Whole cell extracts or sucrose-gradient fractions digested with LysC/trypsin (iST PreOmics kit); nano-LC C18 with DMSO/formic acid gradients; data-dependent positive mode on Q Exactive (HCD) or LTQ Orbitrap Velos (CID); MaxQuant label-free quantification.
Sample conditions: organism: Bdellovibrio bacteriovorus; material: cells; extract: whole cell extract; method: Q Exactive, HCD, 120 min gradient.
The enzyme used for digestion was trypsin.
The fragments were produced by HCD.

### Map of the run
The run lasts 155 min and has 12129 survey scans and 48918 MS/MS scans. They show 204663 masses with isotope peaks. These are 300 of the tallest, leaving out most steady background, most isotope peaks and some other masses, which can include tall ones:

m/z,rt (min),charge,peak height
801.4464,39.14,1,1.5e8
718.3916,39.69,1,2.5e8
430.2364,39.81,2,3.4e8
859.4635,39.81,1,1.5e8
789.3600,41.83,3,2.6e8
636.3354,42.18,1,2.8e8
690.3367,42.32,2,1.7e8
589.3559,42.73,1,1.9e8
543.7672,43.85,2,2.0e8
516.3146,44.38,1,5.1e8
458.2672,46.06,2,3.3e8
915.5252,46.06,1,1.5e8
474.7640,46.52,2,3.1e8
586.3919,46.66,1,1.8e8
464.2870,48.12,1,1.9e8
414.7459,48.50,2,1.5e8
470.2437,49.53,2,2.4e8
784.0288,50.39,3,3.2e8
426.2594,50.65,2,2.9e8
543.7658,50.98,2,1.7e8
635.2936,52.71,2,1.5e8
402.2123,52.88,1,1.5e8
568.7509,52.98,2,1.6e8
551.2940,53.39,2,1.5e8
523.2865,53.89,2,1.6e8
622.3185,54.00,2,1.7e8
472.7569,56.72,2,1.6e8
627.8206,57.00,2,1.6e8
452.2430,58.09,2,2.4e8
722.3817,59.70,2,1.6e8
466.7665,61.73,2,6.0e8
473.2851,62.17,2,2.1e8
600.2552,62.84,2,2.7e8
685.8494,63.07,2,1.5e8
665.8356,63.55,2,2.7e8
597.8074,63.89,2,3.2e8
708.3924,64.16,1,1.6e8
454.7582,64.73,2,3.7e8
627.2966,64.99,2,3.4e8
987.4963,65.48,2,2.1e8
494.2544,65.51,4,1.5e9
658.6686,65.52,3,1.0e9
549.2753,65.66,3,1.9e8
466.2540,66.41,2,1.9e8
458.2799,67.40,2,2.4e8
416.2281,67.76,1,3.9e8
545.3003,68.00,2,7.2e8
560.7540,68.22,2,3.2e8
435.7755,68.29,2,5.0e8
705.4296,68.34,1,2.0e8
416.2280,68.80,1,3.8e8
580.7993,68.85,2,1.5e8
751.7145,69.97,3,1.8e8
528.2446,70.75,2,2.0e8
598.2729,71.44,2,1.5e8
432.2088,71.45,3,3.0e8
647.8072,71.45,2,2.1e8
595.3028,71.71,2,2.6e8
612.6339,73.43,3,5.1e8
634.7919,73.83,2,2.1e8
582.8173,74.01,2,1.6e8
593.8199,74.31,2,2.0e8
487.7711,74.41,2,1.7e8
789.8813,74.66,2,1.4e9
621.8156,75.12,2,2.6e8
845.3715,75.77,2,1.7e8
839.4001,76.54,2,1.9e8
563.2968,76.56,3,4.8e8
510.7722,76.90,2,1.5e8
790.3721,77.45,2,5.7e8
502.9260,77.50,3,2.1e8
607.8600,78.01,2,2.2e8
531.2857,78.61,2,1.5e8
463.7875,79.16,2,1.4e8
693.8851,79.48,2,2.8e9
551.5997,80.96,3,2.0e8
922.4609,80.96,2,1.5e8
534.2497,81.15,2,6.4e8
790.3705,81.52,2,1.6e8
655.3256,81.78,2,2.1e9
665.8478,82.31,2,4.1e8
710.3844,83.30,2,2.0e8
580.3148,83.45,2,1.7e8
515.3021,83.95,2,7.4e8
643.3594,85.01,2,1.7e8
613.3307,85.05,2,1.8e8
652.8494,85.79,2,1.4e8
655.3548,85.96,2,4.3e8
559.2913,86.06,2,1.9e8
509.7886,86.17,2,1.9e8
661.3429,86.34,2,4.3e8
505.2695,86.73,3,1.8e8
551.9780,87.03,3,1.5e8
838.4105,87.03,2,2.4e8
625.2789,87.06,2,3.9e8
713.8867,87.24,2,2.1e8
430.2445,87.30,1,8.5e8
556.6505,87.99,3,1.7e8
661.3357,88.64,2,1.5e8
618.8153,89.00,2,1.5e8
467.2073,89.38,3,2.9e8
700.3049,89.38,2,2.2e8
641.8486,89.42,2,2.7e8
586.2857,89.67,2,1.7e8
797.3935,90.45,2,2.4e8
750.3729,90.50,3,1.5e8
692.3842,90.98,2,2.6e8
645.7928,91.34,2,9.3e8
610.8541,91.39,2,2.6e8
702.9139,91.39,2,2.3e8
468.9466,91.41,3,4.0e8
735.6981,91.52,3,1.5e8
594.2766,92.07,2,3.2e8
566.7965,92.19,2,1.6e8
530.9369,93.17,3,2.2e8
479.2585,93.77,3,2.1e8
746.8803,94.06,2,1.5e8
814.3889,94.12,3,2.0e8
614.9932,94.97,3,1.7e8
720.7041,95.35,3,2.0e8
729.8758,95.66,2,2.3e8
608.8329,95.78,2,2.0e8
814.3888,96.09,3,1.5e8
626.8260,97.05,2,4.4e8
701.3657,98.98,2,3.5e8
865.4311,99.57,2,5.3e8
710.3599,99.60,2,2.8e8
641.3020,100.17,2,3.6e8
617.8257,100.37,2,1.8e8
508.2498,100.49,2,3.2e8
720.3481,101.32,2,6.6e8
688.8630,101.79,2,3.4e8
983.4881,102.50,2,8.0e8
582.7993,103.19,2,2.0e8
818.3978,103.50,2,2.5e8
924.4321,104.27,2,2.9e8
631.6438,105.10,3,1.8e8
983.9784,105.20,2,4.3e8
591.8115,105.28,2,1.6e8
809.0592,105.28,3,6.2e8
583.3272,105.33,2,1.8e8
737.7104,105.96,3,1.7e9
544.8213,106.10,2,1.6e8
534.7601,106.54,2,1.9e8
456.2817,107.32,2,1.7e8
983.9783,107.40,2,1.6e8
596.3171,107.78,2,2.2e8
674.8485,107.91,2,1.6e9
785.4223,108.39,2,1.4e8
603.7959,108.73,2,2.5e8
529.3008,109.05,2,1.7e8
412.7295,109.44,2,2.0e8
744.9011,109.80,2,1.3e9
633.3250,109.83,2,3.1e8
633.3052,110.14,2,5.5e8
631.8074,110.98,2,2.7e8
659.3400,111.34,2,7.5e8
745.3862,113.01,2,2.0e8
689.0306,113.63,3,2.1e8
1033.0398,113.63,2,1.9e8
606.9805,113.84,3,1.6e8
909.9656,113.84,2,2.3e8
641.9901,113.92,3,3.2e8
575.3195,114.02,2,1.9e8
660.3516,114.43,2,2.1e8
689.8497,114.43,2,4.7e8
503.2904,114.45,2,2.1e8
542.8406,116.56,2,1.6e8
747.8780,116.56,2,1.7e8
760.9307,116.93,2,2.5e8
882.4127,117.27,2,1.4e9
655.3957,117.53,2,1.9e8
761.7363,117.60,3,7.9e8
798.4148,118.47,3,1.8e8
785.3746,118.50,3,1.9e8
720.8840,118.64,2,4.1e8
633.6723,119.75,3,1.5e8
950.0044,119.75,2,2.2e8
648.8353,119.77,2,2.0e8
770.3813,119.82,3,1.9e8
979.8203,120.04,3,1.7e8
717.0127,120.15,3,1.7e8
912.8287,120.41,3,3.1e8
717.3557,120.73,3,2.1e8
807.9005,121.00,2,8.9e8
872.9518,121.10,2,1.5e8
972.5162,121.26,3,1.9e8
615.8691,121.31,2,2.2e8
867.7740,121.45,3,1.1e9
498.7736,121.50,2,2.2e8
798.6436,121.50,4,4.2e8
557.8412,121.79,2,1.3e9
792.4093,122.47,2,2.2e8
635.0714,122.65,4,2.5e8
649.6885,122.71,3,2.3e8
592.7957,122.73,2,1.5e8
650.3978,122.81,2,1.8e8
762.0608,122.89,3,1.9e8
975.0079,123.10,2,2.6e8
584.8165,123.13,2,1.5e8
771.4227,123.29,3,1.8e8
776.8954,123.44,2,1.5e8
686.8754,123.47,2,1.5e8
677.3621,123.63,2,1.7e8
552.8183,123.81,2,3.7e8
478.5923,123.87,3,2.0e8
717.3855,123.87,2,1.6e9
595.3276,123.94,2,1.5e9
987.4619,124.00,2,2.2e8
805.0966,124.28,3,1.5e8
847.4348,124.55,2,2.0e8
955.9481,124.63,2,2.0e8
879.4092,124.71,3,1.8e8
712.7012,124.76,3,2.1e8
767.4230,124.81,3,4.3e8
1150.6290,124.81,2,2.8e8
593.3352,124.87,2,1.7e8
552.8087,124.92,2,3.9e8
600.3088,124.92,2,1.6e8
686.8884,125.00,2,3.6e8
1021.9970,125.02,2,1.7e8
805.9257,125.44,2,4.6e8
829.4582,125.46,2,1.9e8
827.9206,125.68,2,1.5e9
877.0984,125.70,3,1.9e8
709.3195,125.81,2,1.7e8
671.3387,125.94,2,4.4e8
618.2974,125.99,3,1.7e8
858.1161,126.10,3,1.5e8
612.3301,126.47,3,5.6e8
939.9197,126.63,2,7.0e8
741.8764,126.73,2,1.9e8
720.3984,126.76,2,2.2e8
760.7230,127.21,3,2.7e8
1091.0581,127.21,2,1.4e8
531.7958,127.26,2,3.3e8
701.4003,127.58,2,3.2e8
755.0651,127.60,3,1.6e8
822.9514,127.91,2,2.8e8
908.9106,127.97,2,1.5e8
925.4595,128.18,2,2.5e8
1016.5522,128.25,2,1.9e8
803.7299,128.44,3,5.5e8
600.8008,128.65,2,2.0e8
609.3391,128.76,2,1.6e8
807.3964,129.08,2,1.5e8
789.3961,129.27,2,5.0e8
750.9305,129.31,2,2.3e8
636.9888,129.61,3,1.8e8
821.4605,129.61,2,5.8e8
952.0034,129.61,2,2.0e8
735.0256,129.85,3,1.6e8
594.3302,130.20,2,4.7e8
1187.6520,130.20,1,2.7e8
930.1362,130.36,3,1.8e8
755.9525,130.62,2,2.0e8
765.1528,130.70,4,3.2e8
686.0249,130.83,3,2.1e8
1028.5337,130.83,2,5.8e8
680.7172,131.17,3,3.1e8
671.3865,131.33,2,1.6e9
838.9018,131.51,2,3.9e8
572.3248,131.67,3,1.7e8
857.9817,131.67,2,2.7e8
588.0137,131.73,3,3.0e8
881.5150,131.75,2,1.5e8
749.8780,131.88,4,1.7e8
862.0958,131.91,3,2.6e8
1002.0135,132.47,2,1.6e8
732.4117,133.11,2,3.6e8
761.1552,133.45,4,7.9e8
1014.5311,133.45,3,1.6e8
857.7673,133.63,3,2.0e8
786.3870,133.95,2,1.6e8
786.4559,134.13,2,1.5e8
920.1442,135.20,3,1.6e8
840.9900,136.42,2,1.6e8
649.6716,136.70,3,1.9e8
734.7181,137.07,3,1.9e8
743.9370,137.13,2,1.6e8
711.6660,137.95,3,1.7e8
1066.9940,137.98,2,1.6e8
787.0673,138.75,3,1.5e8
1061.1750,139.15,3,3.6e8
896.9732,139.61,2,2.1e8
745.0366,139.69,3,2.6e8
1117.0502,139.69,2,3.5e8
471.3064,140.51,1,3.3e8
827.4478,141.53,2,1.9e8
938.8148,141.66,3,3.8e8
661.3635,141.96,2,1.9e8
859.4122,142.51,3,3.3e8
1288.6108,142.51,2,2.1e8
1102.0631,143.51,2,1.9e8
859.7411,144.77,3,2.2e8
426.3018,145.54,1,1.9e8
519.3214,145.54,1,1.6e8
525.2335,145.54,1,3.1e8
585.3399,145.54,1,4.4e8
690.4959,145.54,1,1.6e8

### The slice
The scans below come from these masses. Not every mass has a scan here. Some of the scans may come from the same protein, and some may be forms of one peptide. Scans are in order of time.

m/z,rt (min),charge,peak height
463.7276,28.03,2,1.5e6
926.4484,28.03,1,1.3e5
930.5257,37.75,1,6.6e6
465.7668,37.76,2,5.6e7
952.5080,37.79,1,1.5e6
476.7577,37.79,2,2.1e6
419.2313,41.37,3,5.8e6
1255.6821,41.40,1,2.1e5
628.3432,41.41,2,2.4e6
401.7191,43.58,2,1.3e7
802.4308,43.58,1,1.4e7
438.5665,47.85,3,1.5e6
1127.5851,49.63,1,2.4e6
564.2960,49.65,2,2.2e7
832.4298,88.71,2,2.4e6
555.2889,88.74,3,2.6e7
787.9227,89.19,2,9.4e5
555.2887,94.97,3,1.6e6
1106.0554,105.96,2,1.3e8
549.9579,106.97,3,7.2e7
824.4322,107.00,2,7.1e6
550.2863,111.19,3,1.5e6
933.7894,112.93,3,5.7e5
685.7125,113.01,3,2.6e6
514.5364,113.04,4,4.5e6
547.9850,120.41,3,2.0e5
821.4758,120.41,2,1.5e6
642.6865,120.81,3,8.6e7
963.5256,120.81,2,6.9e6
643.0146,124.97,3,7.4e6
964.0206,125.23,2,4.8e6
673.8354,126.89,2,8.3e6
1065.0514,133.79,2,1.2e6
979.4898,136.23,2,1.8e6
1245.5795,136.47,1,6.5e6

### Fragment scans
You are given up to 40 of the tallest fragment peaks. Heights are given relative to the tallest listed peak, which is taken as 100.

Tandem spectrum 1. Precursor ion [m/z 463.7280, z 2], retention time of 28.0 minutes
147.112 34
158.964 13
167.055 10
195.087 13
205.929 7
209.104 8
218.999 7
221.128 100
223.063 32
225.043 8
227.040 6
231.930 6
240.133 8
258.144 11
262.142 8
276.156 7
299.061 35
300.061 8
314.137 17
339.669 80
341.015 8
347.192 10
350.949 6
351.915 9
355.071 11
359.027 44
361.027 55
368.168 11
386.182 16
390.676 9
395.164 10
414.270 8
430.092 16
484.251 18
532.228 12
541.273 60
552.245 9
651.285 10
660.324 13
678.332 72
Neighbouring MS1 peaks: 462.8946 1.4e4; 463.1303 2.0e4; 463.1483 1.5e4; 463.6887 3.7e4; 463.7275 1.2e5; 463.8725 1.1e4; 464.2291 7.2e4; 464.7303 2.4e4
Peak annotations: 147.112 y1, 195.087 int. HG, 209.104 int. HA, 221.128 a2, 258.144 y2-H2O, 276.156 y2, 339.669 y6++, 347.192 y3, 368.168 b3-H2O, 386.182 b3, 390.676 b7++, 395.164 int. GHAE, 484.251 y4, 541.273 y5, 660.324 y6-H2O, 678.332 y6
Peptide call: TFHGHAEK
Confidence: confident
From: Small ribosomal subunit protein uS19 (rpsS, Q6MJ18)

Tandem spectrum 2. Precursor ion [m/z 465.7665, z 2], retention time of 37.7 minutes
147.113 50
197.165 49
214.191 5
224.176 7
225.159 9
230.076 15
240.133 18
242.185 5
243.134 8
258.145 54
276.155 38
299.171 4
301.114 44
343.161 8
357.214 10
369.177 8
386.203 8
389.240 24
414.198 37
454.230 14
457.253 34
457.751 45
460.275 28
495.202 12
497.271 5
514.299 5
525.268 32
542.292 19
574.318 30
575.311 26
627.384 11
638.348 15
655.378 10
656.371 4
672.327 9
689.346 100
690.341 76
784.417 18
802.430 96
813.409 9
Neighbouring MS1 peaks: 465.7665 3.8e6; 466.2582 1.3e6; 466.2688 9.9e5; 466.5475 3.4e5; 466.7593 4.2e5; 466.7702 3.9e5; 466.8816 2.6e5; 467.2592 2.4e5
Peak annotations: 147.113 y1, 214.191 a2, 224.176 b2-H2O, 225.159 b2-NH3, 230.076 int. DN, 242.185 b2, 243.134 int. LE, 258.145 y2-H2O, 276.155 y2, 299.171 int. NAL, 301.114 int. DNA, 343.161 int. IDN, 357.214 b3, 389.240 y3, 414.198 int. IDNA, 454.230 b4-NH3, 457.253 p-NH3++, 460.275 y4, 514.299 a5, 525.268 b5-NH3, 542.292 b5, 574.318 y5, 627.384 a6, 638.348 b6-NH3, 655.378 b6, 672.327 y6-NH3, 689.346 y6, 784.417 b7, 802.430 y7
Peptide call: KIDNALEK
Confidence: confident
From: Small ribosomal subunit protein uS19 (rpsS, Q6MJ18)

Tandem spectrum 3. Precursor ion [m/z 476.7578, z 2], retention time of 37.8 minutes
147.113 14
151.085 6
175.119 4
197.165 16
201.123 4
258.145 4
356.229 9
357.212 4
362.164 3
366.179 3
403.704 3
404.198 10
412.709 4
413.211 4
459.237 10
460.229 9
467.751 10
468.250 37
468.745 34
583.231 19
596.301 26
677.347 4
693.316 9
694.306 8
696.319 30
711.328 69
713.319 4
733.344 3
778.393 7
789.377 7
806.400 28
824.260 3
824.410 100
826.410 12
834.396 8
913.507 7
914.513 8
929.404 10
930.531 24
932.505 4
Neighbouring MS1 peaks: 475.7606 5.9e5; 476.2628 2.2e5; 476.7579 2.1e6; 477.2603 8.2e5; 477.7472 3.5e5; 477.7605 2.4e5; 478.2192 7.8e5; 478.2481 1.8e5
Compared with scan 2, the neutral mass is about 21.98 Da heavier. The peaks in common include that scan's b3 and y1. Shifted by that mass: that scan's b7 to 806.400, y5 to 596.301, y6 to 711.328, y7 to 824.410.
Peak annotations: 147.113 y1, 357.212 b3, 403.704 b7++, 404.198 y7-NH3++, 412.709 y7++, 413.211 y7++ 13C, 467.751 p-H2O++, 596.301 y5, 693.316 y6-H2O, 694.306 y6-NH3, 711.328 y6, 789.377 b7-NH3, 806.400 b7, 824.410 y7
Peptide call: KIDNALEK with a sodium ion in place of a proton (+21.982 Da); the site is not settled
Confidence: fairly confident
From: Small ribosomal subunit protein uS19 (rpsS, Q6MJ18)

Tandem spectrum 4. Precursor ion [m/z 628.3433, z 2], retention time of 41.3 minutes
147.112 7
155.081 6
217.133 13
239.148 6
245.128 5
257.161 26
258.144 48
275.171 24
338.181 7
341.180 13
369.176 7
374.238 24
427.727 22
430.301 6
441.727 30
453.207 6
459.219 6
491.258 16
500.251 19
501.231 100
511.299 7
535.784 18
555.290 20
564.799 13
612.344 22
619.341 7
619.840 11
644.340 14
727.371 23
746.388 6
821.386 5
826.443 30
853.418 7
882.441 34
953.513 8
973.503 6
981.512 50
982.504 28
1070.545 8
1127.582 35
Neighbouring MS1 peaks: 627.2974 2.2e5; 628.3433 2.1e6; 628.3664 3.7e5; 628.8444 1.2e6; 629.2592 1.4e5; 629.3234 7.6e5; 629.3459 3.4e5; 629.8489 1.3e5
Peak annotations: 147.112 y1, 155.081 int. GP, 217.133 int. PF-CO, 245.128 int. PF, 257.161 y2-H2O, 258.144 y2-NH3, 275.171 y2, 338.181 int. THV, 374.238 y3, 441.727 b8++, 453.207 int. VDTH, 459.219 int. PFVD, 491.258 b9++, 511.299 y4, 535.784 y9++, 555.290 b10++, 612.344 y5, 619.341 p-H2O++, 619.840 p-NH3++, 644.340 b6, 727.371 y6, 826.443 y7, 882.441 b8, 953.513 a9, 973.503 y8, 981.512 b9, 1070.545 y9, 1127.582 y10
Peptide call: KGPFVDTHVQK
Confidence: confident
From: Small ribosomal subunit protein uS19 (rpsS, Q6MJ18)

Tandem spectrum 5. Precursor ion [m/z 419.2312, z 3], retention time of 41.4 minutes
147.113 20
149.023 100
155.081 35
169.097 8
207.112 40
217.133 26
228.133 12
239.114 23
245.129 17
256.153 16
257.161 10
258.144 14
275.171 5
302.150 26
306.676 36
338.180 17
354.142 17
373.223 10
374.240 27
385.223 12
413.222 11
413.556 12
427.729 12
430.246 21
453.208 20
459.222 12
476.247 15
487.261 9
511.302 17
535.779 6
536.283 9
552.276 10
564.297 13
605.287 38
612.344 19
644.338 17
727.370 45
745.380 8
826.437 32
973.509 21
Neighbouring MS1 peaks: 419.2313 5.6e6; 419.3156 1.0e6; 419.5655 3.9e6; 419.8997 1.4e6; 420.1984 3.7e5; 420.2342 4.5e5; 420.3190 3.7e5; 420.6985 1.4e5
Same neutral mass as scan 4, in a different charge state and at about the same time. Shared peaks include scan 4's y2, y3, y4, y5, y6, y7, y8 and y9++.
Peak annotations: 147.113 y1, 155.081 int. GP, 169.097 b2-NH3, 207.112 b4-NH3++, 217.133 int. PF-CO, 228.133 int. VQ, 239.114 int. TH, 245.129 int. PF, 256.153 y4++, 257.161 y2-H2O, 258.144 y2-NH3, 275.171 y2, 302.150 int. GPF, 306.676 y5++, 338.180 int. THV, 354.142 int. DTH, 374.240 y3, 413.222 p-H2O+++, 413.556 p-NH3+++, 430.246 b4, 453.208 int. VDTH, 459.222 int. PFVD, 487.261 y8++, 511.302 y4, 535.779 y9++, 564.297 y10++, 612.344 y5, 644.338 b6, 727.370 y6, 745.380 b7, 826.437 y7, 973.509 y8
Peptide call: KGPFVDTHVQK
Confidence: confident
From: Small ribosomal subunit protein uS19 (rpsS, Q6MJ18)

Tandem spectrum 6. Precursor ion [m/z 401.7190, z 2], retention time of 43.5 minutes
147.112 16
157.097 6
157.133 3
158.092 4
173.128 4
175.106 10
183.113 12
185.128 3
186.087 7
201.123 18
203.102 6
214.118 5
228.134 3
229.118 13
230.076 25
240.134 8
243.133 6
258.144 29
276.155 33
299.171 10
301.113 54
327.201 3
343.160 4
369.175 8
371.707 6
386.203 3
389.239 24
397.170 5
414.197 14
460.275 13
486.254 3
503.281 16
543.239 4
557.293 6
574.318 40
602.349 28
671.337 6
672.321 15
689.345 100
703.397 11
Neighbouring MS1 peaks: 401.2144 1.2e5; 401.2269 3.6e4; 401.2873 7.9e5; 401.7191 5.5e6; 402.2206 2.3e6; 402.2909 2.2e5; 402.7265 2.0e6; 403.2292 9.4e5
Relative to scan 2, this peptide measures about 128.10 Da lighter. Recurring here: that scan's y1, y2, y3, y4, y5 and y6. Moved by the same mass: scan 2's b3 to 229.118 (b2 here), b5 to 414.197 (b4 here).
Peak annotations: 147.112 y1, 157.133 int. AL-CO, 158.092 int. NA-CO, 185.128 int. AL, 186.087 int. NA, 201.123 a2, 229.118 b2, 230.076 int. DN, 243.133 int. LE, 258.144 y2-H2O, 276.155 y2, 299.171 int. NAL, 301.113 int. DNA, 343.160 b3, 386.203 a4, 389.239 y3, 397.170 b4-NH3, 414.197 b4, 460.275 y4, 557.293 y5-NH3, 574.318 y5, 671.337 y6-H2O, 672.321 y6-NH3, 689.345 y6
Peptide call: IDNALEK
Confidence: confident
From: Small ribosomal subunit protein uS19 (rpsS, Q6MJ18)

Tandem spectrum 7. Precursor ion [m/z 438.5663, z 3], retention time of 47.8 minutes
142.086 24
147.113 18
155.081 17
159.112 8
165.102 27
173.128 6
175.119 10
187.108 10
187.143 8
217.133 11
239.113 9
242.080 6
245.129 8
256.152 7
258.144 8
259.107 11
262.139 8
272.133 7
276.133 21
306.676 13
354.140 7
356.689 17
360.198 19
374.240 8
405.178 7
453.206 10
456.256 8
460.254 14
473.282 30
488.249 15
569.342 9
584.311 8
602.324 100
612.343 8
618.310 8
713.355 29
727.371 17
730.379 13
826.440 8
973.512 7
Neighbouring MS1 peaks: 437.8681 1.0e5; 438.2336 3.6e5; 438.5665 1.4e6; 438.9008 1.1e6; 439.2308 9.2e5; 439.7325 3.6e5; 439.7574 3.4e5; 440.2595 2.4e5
Against scan 4, the neutral mass is about 58.01 Da heavier. Recurring here: that scan's y1, y3, y5, y6, y7 and y8.
Peak annotations: 147.113 y1, 159.112 a1, 256.152 y4++, 258.144 y2-NH3, 306.676 y5++, 354.140 int. DTH, 374.240 y3, 453.206 int. VDTH, 460.254 a4, 488.249 b4, 612.343 y5, 727.371 y6, 826.440 y7, 973.512 y8
Peptide call: K(cm)GPFVDTHVQK
Confidence: leaning
From: Small ribosomal subunit protein uS19 (rpsS, Q6MJ18), if the peptide is right

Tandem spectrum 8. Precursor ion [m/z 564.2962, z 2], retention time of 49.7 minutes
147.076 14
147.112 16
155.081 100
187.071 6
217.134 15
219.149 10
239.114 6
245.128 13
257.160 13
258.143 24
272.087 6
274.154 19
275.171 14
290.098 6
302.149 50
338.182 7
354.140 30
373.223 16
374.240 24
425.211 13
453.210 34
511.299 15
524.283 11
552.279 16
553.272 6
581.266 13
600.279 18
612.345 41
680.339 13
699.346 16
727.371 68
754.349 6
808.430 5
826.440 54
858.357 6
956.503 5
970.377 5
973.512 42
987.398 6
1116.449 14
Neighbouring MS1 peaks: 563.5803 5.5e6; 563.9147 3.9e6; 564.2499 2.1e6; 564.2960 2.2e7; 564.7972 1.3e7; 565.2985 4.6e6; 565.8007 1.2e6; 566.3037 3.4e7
Relative to scan 5, the neutral mass is about 128.09 Da lighter. The peaks in common include that scan's y1, y2, y3, y4, y5, y6, y7 and y8. Moved by the same mass: that scan's b4 to 302.149 (b3 here).
Peak annotations: 147.112 y1, 155.081 b2, 217.134 int. PF-CO, 239.114 int. TH, 245.128 int. PF, 257.160 y2-H2O, 258.143 y2-NH3, 274.154 a3, 275.171 y2, 302.149 b3, 338.182 int. THV, 354.140 int. DTH, 374.240 y3, 453.210 int. VDTH, 511.299 y4, 612.345 y5, 727.371 y6, 754.349 b7, 808.430 y7-H2O, 826.440 y7, 973.512 y8
Peptide call: GPFVDTHVQK
Confidence: confident
From: Small ribosomal subunit protein uS19 (rpsS, Q6MJ18)

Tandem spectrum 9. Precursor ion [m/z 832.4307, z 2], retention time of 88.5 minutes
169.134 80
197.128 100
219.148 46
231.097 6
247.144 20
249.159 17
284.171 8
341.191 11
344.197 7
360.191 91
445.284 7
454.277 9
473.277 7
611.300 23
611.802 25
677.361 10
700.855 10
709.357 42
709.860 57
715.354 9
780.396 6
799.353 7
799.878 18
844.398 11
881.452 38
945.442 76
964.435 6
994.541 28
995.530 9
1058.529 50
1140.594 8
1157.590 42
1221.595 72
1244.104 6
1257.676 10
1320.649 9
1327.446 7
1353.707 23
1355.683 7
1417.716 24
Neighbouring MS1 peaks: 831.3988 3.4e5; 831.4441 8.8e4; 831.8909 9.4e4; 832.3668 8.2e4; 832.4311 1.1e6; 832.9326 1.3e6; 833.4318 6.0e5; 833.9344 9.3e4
Peak annotations: 169.134 int. VP-CO, 197.128 int. VP, 219.148 a2, 231.097 int. TE, 247.144 b2, 284.171 y2, 341.191 y3, 344.197 b3, 360.191 int. PVY, 454.277 y4, 473.277 int. PVYI, 611.300 y10++, 611.802 y10++ 13C, 677.361 y12-CH4SO++, 709.357 y12++, 709.860 y12++ 13C, 715.354 y6, 780.396 y7-CH4SO, 844.398 y7, 881.452 y8-CH4SO, 945.442 y8, 1058.529 y9, 1157.590 y10-CH4SO, 1221.595 y10, 1320.649 y11, 1353.707 y12-CH4SO, 1417.716 y12
Peptide call: FVPVYITENM(ox)IGHK
Confidence: confident
From: Small ribosomal subunit protein uS19 (rpsS, Q6MJ18)

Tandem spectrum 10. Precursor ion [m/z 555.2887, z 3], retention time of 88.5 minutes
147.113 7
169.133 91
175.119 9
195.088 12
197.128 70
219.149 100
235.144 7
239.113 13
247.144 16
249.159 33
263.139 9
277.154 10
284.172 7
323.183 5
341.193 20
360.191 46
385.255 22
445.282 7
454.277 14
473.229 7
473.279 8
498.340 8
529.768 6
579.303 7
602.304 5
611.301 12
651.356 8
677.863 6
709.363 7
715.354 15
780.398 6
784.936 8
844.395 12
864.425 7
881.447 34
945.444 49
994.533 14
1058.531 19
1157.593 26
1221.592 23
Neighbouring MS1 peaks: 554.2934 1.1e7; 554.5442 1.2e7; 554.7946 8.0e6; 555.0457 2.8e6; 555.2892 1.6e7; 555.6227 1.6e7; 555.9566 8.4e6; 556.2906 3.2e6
Same neutral mass as scan 9, in a different charge state and at about the same time. Recurring here: that scan's y4, y6, y7, y8, y9, y10, y10++ and y12++.
Peak annotations: 147.113 y1, 169.133 int. VP-CO, 195.088 int. GH, 197.128 int. VP, 219.149 a2, 235.144 int. VY-CO, 247.144 b2, 249.159 int. YI-CO, 263.139 int. VY, 277.154 int. YI, 284.172 y2, 323.183 y3-H2O, 341.193 y3, 360.191 int. PVY, 454.277 y4, 473.229 y8++, 473.279 int. PVYI, 529.768 y9++, 579.303 y10-CH4SO++, 611.301 y10++, 651.356 y6-CH4SO, 709.363 y12++, 715.354 y6, 780.398 y7-CH4SO, 844.395 y7, 881.447 y8-CH4SO, 945.444 y8, 994.533 y9-CH4SO, 1058.531 y9, 1157.593 y10-CH4SO, 1221.592 y10
Peptide call: FVPVYITENM(ox)IGHK
Confidence: confident
From: Small ribosomal subunit protein uS19 (rpsS, Q6MJ18)

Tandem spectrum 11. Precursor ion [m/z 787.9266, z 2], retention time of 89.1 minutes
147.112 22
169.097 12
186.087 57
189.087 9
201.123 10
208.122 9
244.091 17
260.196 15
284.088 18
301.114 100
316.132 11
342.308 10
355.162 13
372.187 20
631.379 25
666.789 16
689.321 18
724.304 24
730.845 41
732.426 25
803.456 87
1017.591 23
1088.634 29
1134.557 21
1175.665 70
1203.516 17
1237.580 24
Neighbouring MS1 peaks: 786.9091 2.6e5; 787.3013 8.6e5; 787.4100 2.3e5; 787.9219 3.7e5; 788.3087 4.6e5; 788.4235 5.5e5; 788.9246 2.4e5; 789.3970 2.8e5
Peak annotations: 147.112 y1, 186.087 b2, 189.087 int. TS, 244.091 int. QD, 260.196 y2, 284.088 b3-NH3, 301.114 b3, 372.187 int. SGQV, 631.379 y6, 732.426 y7, 803.456 y8, 1017.591 y10, 1088.634 y11, 1175.665 y12
Peptide call: GQDVSATLATSGQVLK
Confidence: confident
From: Cell wall surface anchor family protein (Bd0705, Q6MPY3)

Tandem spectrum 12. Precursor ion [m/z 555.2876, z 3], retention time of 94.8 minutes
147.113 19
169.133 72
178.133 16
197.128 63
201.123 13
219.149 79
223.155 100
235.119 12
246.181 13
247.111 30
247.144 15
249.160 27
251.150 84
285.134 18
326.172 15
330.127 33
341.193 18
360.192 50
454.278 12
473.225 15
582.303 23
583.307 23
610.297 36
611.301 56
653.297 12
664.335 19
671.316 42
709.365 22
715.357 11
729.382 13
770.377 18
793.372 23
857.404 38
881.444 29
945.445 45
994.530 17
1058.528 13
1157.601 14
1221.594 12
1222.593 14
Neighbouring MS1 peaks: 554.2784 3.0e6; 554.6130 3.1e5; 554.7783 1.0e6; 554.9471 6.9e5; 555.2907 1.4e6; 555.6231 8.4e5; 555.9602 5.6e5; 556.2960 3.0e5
The same precursor as scan 10, but 6 min later. The peaks in common include scan 10's y4, y6, y8, y8++, y9, y10, y10++ and y12++.
Peak annotations: 147.113 y1, 219.149 a2, 247.144 b2, 341.193 y3, 360.192 int. PVY, 454.278 y4, 473.225 y8++, 611.301 y10++, 709.365 y12++, 715.357 y6, 881.444 y8-CH4SO, 945.445 y8, 994.530 y9-CH4SO, 1058.528 y9, 1157.601 y10-CH4SO, 1221.594 y10, 1222.593 y10 13C
Peptide call: FVPVYITENM(ox)IGHK
Confidence: confident
From: Small ribosomal subunit protein uS19 (rpsS, Q6MJ18)

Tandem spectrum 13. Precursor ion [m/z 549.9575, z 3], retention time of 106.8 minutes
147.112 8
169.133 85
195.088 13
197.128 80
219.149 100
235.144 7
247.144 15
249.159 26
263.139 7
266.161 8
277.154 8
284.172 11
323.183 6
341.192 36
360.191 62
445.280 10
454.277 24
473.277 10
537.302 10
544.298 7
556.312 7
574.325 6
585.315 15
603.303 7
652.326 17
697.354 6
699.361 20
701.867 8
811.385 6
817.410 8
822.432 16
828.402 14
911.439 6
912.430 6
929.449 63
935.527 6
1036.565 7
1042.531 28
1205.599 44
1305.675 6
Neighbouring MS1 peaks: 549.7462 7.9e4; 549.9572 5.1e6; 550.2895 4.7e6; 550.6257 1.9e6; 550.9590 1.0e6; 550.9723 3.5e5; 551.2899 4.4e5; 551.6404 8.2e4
Against scan 12, the neutral mass is about 15.99 Da lighter. Shared peaks include that scan's b2, y1, y3 and y4. Shifted by that mass, divided by the ion's charge: that scan's y6 to 699.361, y8 to 929.449, y9 to 1042.531, y10 to 1205.599, y10++ to 603.303.
Peak annotations: 147.112 y1, 169.133 int. VP-CO, 195.088 int. GH, 197.128 int. VP, 219.149 a2, 235.144 int. VY-CO, 247.144 b2, 249.159 int. YI-CO, 263.139 int. VY, 266.161 y2-H2O, 277.154 int. YI, 284.172 y2, 323.183 y3-H2O, 341.192 y3, 360.191 int. PVY, 454.277 y4, 473.277 int. PVYI, 574.325 int. PVYIT, 585.315 y5, 603.303 y10++, 699.361 y6, 811.385 y7-NH3, 828.402 y7, 911.439 y8-H2O, 912.430 y8-NH3, 929.449 y8, 1042.531 y9, 1205.599 y10
Peptide call: FVPVYITENMIGHK
Confidence: confident
From: Small ribosomal subunit protein uS19 (rpsS, Q6MJ18)

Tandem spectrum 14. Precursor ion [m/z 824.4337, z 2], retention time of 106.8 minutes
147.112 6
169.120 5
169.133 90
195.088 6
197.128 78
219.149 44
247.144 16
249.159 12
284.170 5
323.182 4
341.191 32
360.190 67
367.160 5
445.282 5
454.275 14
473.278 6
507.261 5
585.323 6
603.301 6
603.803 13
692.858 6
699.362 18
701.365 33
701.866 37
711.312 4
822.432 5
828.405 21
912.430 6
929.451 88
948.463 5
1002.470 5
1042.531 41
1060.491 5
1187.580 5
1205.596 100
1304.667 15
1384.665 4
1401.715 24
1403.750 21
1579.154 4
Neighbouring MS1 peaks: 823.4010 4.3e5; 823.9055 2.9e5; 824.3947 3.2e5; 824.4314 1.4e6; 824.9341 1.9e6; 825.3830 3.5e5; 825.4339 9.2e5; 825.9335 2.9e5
Same neutral mass as scan 13, in a different charge state and at about the same time. Recurring here: that scan's y4, y5, y6, y7, y8, y9, y10 and y10++.
Peak annotations: 147.112 y1, 169.133 int. VP-CO, 195.088 int. GH, 197.128 int. VP, 219.149 a2, 247.144 b2, 284.170 y2, 323.182 y3-H2O, 341.191 y3, 360.190 int. PVY, 454.275 y4, 473.278 int. PVYI, 585.323 y5, 603.301 y10++, 692.858 y12-NH3++, 699.362 y6, 701.365 y12++, 701.866 y12++ 13C, 828.405 y7, 912.430 y8-NH3, 929.451 y8, 1042.531 y9, 1187.580 y10-H2O, 1205.596 y10, 1304.667 y11, 1401.715 y12
Peptide call: FVPVYITENMIGHK
Confidence: confident
From: Small ribosomal subunit protein uS19 (rpsS, Q6MJ18)

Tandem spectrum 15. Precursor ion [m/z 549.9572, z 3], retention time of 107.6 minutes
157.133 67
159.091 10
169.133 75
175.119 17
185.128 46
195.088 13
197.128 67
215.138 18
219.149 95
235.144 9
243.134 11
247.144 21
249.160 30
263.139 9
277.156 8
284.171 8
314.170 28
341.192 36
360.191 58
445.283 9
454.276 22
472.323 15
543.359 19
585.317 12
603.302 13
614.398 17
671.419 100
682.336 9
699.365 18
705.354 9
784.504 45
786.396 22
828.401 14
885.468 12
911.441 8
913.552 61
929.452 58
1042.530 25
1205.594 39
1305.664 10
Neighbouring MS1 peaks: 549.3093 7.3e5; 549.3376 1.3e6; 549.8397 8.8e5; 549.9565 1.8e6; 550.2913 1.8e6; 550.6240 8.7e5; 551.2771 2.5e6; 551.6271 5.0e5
Same precursor as scan 13. Shared peaks include scan 13's y4, y5, y6, y7, y8, y9, y10 and y10++.
Peak annotations: 219.149 a2, 247.144 b2, 284.171 y2, 341.192 y3, 360.191 int. PVY, 454.276 y4, 585.317 y5, 603.302 y10++, 682.336 y6-NH3, 699.365 y6, 828.401 y7, 911.441 y8-H2O, 929.452 y8, 1042.530 y9, 1205.594 y10
Peptide call: FVPVYITENMIGHK
Confidence: confident
From: Small ribosomal subunit protein uS19 (rpsS, Q6MJ18)
Likely interfering peptide: AIEIGAAALIR, 2+, precursor 549.34. Ions: 175.119 y1, 185.128 b2, 314.170 b3, 472.323 y4, 543.359 y5, 614.398 y6, 671.419 y7, 784.504 y8

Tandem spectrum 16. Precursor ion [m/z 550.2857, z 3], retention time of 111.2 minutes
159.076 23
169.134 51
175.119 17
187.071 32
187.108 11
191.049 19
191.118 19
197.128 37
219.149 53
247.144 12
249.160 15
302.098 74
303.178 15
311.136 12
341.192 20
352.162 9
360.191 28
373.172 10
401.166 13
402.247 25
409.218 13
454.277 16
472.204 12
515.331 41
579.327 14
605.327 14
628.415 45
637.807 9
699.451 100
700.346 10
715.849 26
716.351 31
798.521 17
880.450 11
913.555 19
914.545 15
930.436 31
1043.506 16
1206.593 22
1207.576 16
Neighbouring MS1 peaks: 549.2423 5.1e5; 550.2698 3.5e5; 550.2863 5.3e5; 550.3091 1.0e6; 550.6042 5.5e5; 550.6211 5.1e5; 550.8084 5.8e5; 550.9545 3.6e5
Against scan 14, the neutral mass is about 0.98 Da heavier. The peaks in common include scan 14's b2, y3 and y4. Moved by the same mass: that scan's y6 to 700.346, y8 to 930.436, y10 to 1206.593.
Peak annotations: 219.149 a2, 247.144 b2, 341.192 y3, 454.277 y4, 700.346 y6, 930.436 y8, 1206.593 y10
Peptide call: FVPVYITEN(deam)MIGHK
Confidence: fairly confident
From: Small ribosomal subunit protein uS19 (rpsS, Q6MJ18)

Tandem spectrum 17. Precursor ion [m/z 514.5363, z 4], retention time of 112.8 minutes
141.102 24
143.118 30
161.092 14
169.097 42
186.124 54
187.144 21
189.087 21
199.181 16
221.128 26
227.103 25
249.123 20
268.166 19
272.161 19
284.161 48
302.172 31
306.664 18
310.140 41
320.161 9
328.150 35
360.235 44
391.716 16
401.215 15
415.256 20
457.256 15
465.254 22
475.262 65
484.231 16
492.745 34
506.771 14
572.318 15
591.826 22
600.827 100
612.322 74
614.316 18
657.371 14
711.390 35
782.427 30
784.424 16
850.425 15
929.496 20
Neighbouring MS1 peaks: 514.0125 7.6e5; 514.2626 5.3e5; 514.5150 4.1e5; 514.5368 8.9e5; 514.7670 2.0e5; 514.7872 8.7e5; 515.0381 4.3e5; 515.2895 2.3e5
Peak annotations: 161.092 a2, 189.087 b2, 221.128 int. TF-CO, 227.103 int. PE, 249.123 int. TF, 272.161 int. TIG, 284.161 b3-H2O, 302.172 b3, 306.664 y5++, 310.140 int. PET-H2O, 320.161 int. TFA, 328.150 int. PET, 360.235 y3, 391.716 y7++, 415.256 b4, 465.254 y8++, 475.262 y4, 506.771 y9-H2O++, 572.318 y10++, 591.826 y11-H2O++, 600.827 y11++, 612.322 y5, 657.371 y12++, 711.390 y6, 782.427 y7, 929.496 y8
Peptide call: STILPETIGLTFAVHN(deam)GRK
Confidence: confident
From: Small ribosomal subunit protein uS19 (rpsS, Q6MJ18)

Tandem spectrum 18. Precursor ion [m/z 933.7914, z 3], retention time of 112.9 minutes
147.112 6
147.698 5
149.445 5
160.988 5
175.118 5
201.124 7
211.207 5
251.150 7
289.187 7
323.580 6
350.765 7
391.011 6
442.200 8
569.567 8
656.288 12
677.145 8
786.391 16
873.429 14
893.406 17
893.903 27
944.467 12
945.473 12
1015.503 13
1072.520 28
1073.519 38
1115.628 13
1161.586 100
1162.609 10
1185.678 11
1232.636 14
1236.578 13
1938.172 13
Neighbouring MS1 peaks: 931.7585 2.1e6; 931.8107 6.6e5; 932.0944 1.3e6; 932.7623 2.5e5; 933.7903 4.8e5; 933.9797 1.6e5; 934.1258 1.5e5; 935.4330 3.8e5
Peak annotations: 175.118 y1, 201.124 int. TV, 251.150 b2, 786.391 y6, 873.429 y7, 944.467 y8, 945.473 y8 13C, 1015.503 y9, 1072.520 y10, 1073.519 y10 13C, 1161.586 b11-NH3
Peptide call: LHVVEQGNTTVQADAYGAASPYFFGR via the M+1 peak
Confidence: fairly confident
From: Cell wall surface anchor family protein (Bd0705, Q6MPY3)

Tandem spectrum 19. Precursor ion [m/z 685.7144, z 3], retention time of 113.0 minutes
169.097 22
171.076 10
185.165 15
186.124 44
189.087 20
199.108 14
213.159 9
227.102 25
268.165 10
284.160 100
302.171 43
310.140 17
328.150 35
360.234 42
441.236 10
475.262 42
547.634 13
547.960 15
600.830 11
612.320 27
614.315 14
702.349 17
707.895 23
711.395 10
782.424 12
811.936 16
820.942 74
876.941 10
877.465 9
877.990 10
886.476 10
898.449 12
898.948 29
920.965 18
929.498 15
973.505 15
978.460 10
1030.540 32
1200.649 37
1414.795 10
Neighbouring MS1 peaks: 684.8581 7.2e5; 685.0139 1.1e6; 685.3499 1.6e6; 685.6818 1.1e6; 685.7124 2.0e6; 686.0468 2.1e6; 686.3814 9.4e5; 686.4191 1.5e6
Same neutral mass as scan 17, at another charge and at about the same time. Shared peaks include that scan's b3, y3, y4, y5, y6, y7, y8 and y11++.
Peak annotations: 171.076 b2-H2O, 189.087 b2, 199.108 int. PE-CO, 227.102 int. PE, 284.160 b3-H2O, 302.171 b3, 310.140 int. PET-H2O, 328.150 int. PET, 360.234 y3, 441.236 int. LPET, 475.262 y4, 600.830 y11++, 612.320 y5, 707.895 y13++, 711.395 y6, 782.424 y7, 811.936 y15-H2O++, 820.942 y15++, 929.498 y8, 1030.540 y9, 1200.649 y11, 1414.795 y13
Peptide call: STILPETIGLTFAVHN(deam)GRK
Confidence: confident
From: Small ribosomal subunit protein uS19 (rpsS, Q6MJ18)

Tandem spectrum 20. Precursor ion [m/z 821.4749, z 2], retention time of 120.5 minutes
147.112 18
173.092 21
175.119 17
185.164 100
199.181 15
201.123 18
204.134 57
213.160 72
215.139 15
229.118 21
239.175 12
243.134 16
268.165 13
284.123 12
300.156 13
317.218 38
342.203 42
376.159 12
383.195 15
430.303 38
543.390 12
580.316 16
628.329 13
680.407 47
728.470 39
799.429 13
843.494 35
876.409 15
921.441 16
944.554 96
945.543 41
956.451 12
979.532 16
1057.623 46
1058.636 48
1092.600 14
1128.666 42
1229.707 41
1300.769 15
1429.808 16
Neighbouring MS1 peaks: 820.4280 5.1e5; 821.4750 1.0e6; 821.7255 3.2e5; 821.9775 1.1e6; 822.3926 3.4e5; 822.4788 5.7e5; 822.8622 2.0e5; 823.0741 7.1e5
Peak annotations: 147.112 y1, 173.092 int. AT, 185.164 a2, 201.123 int. VE-CO, 204.134 y2, 213.160 b2, 215.139 int. LT, 229.118 int. VE, 300.156 int. VEA, 317.218 y3, 342.203 b3, 430.303 y4, 543.390 y5, 680.407 b7-H2O, 728.470 y7, 843.494 y8, 944.554 y9, 1057.623 y10, 1128.666 y11, 1229.707 y12, 1300.769 y13, 1429.808 y14
Peptide call: IVEATALTDGQILIGK
Confidence: confident
From: Cell wall surface anchor family protein (Bd0705, Q6MPY3)

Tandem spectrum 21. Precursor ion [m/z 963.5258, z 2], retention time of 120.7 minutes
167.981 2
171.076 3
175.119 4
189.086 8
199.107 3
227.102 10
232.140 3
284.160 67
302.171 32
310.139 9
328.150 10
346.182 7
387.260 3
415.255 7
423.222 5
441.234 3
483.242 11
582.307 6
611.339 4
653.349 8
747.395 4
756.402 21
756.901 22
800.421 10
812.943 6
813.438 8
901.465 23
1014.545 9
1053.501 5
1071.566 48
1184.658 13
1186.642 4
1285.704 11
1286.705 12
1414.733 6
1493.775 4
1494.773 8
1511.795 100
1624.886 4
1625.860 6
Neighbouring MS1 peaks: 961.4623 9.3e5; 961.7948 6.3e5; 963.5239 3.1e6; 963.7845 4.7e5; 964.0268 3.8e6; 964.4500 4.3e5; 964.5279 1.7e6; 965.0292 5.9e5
Against scan 17, the neutral mass is about 129.08 Da lighter. Shared peaks include that scan's b2, b3 and b4. Moved by the same mass: that scan's y4 to 346.182 (y3 here), y5 to 483.242 (y4 here), y6 to 582.307 (y5 here), y7 to 653.349 (y6 here), y8 to 800.421 (y7 here).
Peak annotations: 171.076 b2-H2O, 175.119 y1, 189.086 b2, 199.107 int. PE-CO, 227.102 int. PE, 232.140 y2, 284.160 b3-H2O, 302.171 b3, 310.139 int. PET-H2O, 328.150 int. PET, 346.182 y3, 387.260 a4, 415.255 b4, 441.234 int. LPET, 483.242 y4, 582.307 y5, 611.339 int. PETIGL, 653.349 y6, 747.395 y14-H2O++, 756.402 y14++, 756.901 y14++ 13C, 800.421 y7, 812.943 y15++, 813.438 y15++ 13C, 901.465 y8, 1014.545 y9, 1071.566 y10, 1184.658 y11, 1285.704 y12, 1286.705 y12 13C, 1414.733 y13, 1493.775 y14-H2O, 1494.773 y14-NH3, 1511.795 y14, 1624.886 y15
Peptide call: STILPETIGLTFAVHNGR
Confidence: confident
From: Small ribosomal subunit protein uS19 (rpsS, Q6MJ18)

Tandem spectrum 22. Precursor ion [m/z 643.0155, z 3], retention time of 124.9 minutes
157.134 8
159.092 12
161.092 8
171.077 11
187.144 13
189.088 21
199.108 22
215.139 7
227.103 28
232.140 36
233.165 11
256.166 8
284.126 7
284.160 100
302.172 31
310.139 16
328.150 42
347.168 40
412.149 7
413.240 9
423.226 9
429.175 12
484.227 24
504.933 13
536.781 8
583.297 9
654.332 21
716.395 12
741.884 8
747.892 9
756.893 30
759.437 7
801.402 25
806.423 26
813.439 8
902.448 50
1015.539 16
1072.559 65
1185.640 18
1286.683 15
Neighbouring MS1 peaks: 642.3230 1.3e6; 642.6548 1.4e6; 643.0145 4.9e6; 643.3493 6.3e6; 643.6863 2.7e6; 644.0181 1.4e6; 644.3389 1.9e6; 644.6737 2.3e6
Against scan 21, this peptide measures about 0.99 Da heavier. Recurring here: that scan's b2, b3 and y2. Moved by the same mass: that scan's y3 to 347.168, y4 to 484.227, y5 to 583.297, y6 to 654.332, y7 to 801.402.
Peak annotations: 161.092 a2, 171.077 b2-H2O, 187.144 int. TI-CO, 189.088 b2, 199.108 int. PE-CO, 215.139 int. TI, 227.103 int. PE, 232.140 y2, 284.160 b3-H2O, 302.172 b3, 310.139 int. PET-H2O, 328.150 int. PET, 347.168 y3, 484.227 y4, 536.781 y10++, 583.297 y5, 654.332 y6, 747.892 y14-H2O++, 756.893 y14++, 801.402 y7, 813.439 y15++, 902.448 y8, 1015.539 y9, 1072.559 y10, 1185.640 y11, 1286.683 y12
Peptide call: STILPETIGLTFAVHN(deam)GR
Confidence: confident
From: Small ribosomal subunit protein uS19 (rpsS, Q6MJ18)

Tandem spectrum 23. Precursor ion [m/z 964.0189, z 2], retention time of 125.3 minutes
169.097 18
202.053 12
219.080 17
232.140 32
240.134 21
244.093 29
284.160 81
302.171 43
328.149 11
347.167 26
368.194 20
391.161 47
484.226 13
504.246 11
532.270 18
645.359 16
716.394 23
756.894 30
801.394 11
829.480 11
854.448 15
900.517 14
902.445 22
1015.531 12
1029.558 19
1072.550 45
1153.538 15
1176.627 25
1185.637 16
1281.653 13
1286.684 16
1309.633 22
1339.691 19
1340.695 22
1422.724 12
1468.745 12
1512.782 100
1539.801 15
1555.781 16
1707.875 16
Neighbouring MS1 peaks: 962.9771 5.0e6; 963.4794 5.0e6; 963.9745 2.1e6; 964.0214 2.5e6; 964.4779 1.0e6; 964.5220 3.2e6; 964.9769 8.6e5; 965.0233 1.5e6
Same neutral mass as scan 22, at another charge and at about the same time. Shared peaks include scan 22's y4, y7, y8, y9, y10, y11, y12 and y14++.
Peak annotations: 232.140 y2, 284.160 b3-H2O, 302.171 b3, 328.149 int. PET, 347.167 y3, 484.226 y4, 756.894 y14++, 801.394 y7, 902.445 y8, 1015.531 y9, 1072.550 y10, 1185.637 y11, 1286.684 y12, 1512.782 y14
Peptide call: STILPETIGLTFAVHN(deam)GR
Confidence: confident
From: Small ribosomal subunit protein uS19 (rpsS, Q6MJ18)

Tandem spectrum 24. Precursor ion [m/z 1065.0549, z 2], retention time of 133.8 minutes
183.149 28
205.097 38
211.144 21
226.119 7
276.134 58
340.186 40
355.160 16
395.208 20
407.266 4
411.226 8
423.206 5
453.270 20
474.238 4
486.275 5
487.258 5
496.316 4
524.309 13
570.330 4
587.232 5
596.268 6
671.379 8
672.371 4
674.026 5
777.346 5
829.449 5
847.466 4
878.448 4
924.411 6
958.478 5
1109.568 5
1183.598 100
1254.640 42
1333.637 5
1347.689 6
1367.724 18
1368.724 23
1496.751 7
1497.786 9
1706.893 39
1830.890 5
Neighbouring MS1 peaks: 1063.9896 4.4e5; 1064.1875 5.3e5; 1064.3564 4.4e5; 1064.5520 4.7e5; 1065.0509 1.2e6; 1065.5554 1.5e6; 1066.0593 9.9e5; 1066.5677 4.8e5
Peak annotations: 183.149 int. PI-CO, 205.097 b2, 211.144 int. PI, 226.119 int. PQ, 276.134 b3, 340.186 int. PIE, 355.160 int. PQE, 395.208 a4, 407.266 y3, 411.226 int. ELAP, 423.206 b4, 453.270 int. PIEL, 487.258 int. FPIE, 524.309 int. PIELA, 570.330 y4, 671.379 y5, 829.449 y7, 958.478 y8, 1183.598 y10, 1254.640 y11, 1367.724 y12, 1368.724 y12 13C, 1496.751 y13, 1706.893 y15
Peptide call: FGAFPIELAPQESATYFIK
Confidence: confident
From: histidine kinase (hik, Q6MJE5)

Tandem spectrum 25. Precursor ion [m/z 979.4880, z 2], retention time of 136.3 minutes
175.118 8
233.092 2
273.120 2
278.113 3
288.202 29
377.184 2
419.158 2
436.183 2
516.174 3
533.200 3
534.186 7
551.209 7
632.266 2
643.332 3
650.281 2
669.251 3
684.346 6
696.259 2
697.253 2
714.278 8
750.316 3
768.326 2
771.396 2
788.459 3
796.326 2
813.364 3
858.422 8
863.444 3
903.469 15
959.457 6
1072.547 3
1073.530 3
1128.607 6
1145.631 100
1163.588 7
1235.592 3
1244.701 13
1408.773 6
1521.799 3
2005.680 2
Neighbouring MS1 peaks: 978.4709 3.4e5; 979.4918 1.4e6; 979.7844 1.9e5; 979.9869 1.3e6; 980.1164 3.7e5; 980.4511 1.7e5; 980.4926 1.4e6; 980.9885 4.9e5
Peak annotations: 175.118 y1, 273.120 int. GTN, 278.113 int. NY, 288.202 y2, 377.184 int. NYV, 419.158 b4-H2O, 436.183 int. GTNY, 533.200 b5-H2O, 534.186 b5-NH3, 551.209 b5, 696.259 b6-H2O, 714.278 b6, 1128.607 y10-NH3, 1145.631 y10, 1244.701 y11, 1521.799 y13
Peptide call: YDGTNYVPNFLSLADIR
Confidence: fairly confident
From: Cell wall surface anchor family protein (Bd0705, Q6MPY3)

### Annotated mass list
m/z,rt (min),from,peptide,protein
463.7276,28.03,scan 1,TFHGHAEK,rpsS
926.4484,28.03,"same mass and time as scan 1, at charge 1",TFHGHAEK,rpsS
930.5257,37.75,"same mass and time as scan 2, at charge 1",KIDNALEK,rpsS
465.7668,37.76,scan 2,KIDNALEK,rpsS
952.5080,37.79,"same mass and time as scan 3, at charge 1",KIDNALEK + a sodium ion in place of a proton (+21.982 Da) (site open),rpsS
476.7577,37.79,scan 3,"KIDNALEK plus a sodium ion in place of a proton (+21.982 Da), site not determined",rpsS
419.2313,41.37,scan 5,KGPFVDTHVQK,rpsS
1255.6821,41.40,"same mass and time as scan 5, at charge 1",KGPFVDTHVQK,rpsS
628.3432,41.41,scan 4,KGPFVDTHVQK,rpsS
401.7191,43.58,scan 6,IDNALEK,rpsS
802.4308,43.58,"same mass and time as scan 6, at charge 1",IDNALEK,rpsS
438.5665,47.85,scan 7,K(cm)GPFVDTHVQK (uncertain),"rpsS, if the peptide is right"
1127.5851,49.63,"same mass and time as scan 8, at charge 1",GPFVDTHVQK,rpsS
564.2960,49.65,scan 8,GPFVDTHVQK,rpsS
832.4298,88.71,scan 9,FVPVYITENM(ox)IGHK,rpsS
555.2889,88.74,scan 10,FVPVYITENM(ox)IGHK,rpsS
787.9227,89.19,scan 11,GQDVSATLATSGQVLK,Cell wall surface anchor family protein (Q6MPY3)
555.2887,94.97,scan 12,FVPVYITENM(ox)IGHK,rpsS
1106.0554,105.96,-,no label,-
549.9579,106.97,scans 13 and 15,FVPVYITENMIGHK,rpsS
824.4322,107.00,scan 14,FVPVYITENMIGHK,rpsS
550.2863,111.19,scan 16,FVPVYITEN(deam)MIGHK,rpsS
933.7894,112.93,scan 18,LHVVEQGNTTVQADAYGAASPYFFGR via the M+1 peak,Cell wall surface anchor family protein (Q6MPY3)
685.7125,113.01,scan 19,STILPETIGLTFAVHN(deam)GRK,rpsS
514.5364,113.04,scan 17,STILPETIGLTFAVHN(deam)GRK,rpsS
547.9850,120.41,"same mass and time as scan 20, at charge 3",IVEATALTDGQILIGK,Cell wall surface anchor family protein (Q6MPY3)
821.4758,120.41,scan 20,IVEATALTDGQILIGK,Cell wall surface anchor family protein (Q6MPY3)
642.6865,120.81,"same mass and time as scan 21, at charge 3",STILPETIGLTFAVHNGR,rpsS
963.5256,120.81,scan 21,STILPETIGLTFAVHNGR,rpsS
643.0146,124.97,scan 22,STILPETIGLTFAVHN(deam)GR,rpsS
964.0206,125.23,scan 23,STILPETIGLTFAVHN(deam)GR,rpsS
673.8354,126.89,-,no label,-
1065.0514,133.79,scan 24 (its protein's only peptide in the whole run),FGAFPIELAPQESATYFIK,hik (rests on one peptide)
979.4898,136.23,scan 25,YDGTNYVPNFLSLADIR,Cell wall surface anchor family protein (Q6MPY3)
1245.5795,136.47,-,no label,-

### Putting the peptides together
- Scans 1, 2, 3, 4, 5, 6, 8, 9, 10, 12, 13, 14, 15, 16, 17, 19, 21, 22 and 23: 8 peptides of Small ribosomal subunit protein uS19 (rpsS, Q6MJ18). These scans cover residues 7-25, 38-70 and 79-86 of its 95 residues. Scan 7 may belong here too.
- Scans 11, 18, 20 and 25: 4 peptides of Cell wall surface anchor family protein (Bd0705, Q6MPY3). These scans cover residues 249-264, 378-393, 530-546 and 717-742 of its 1267 residues.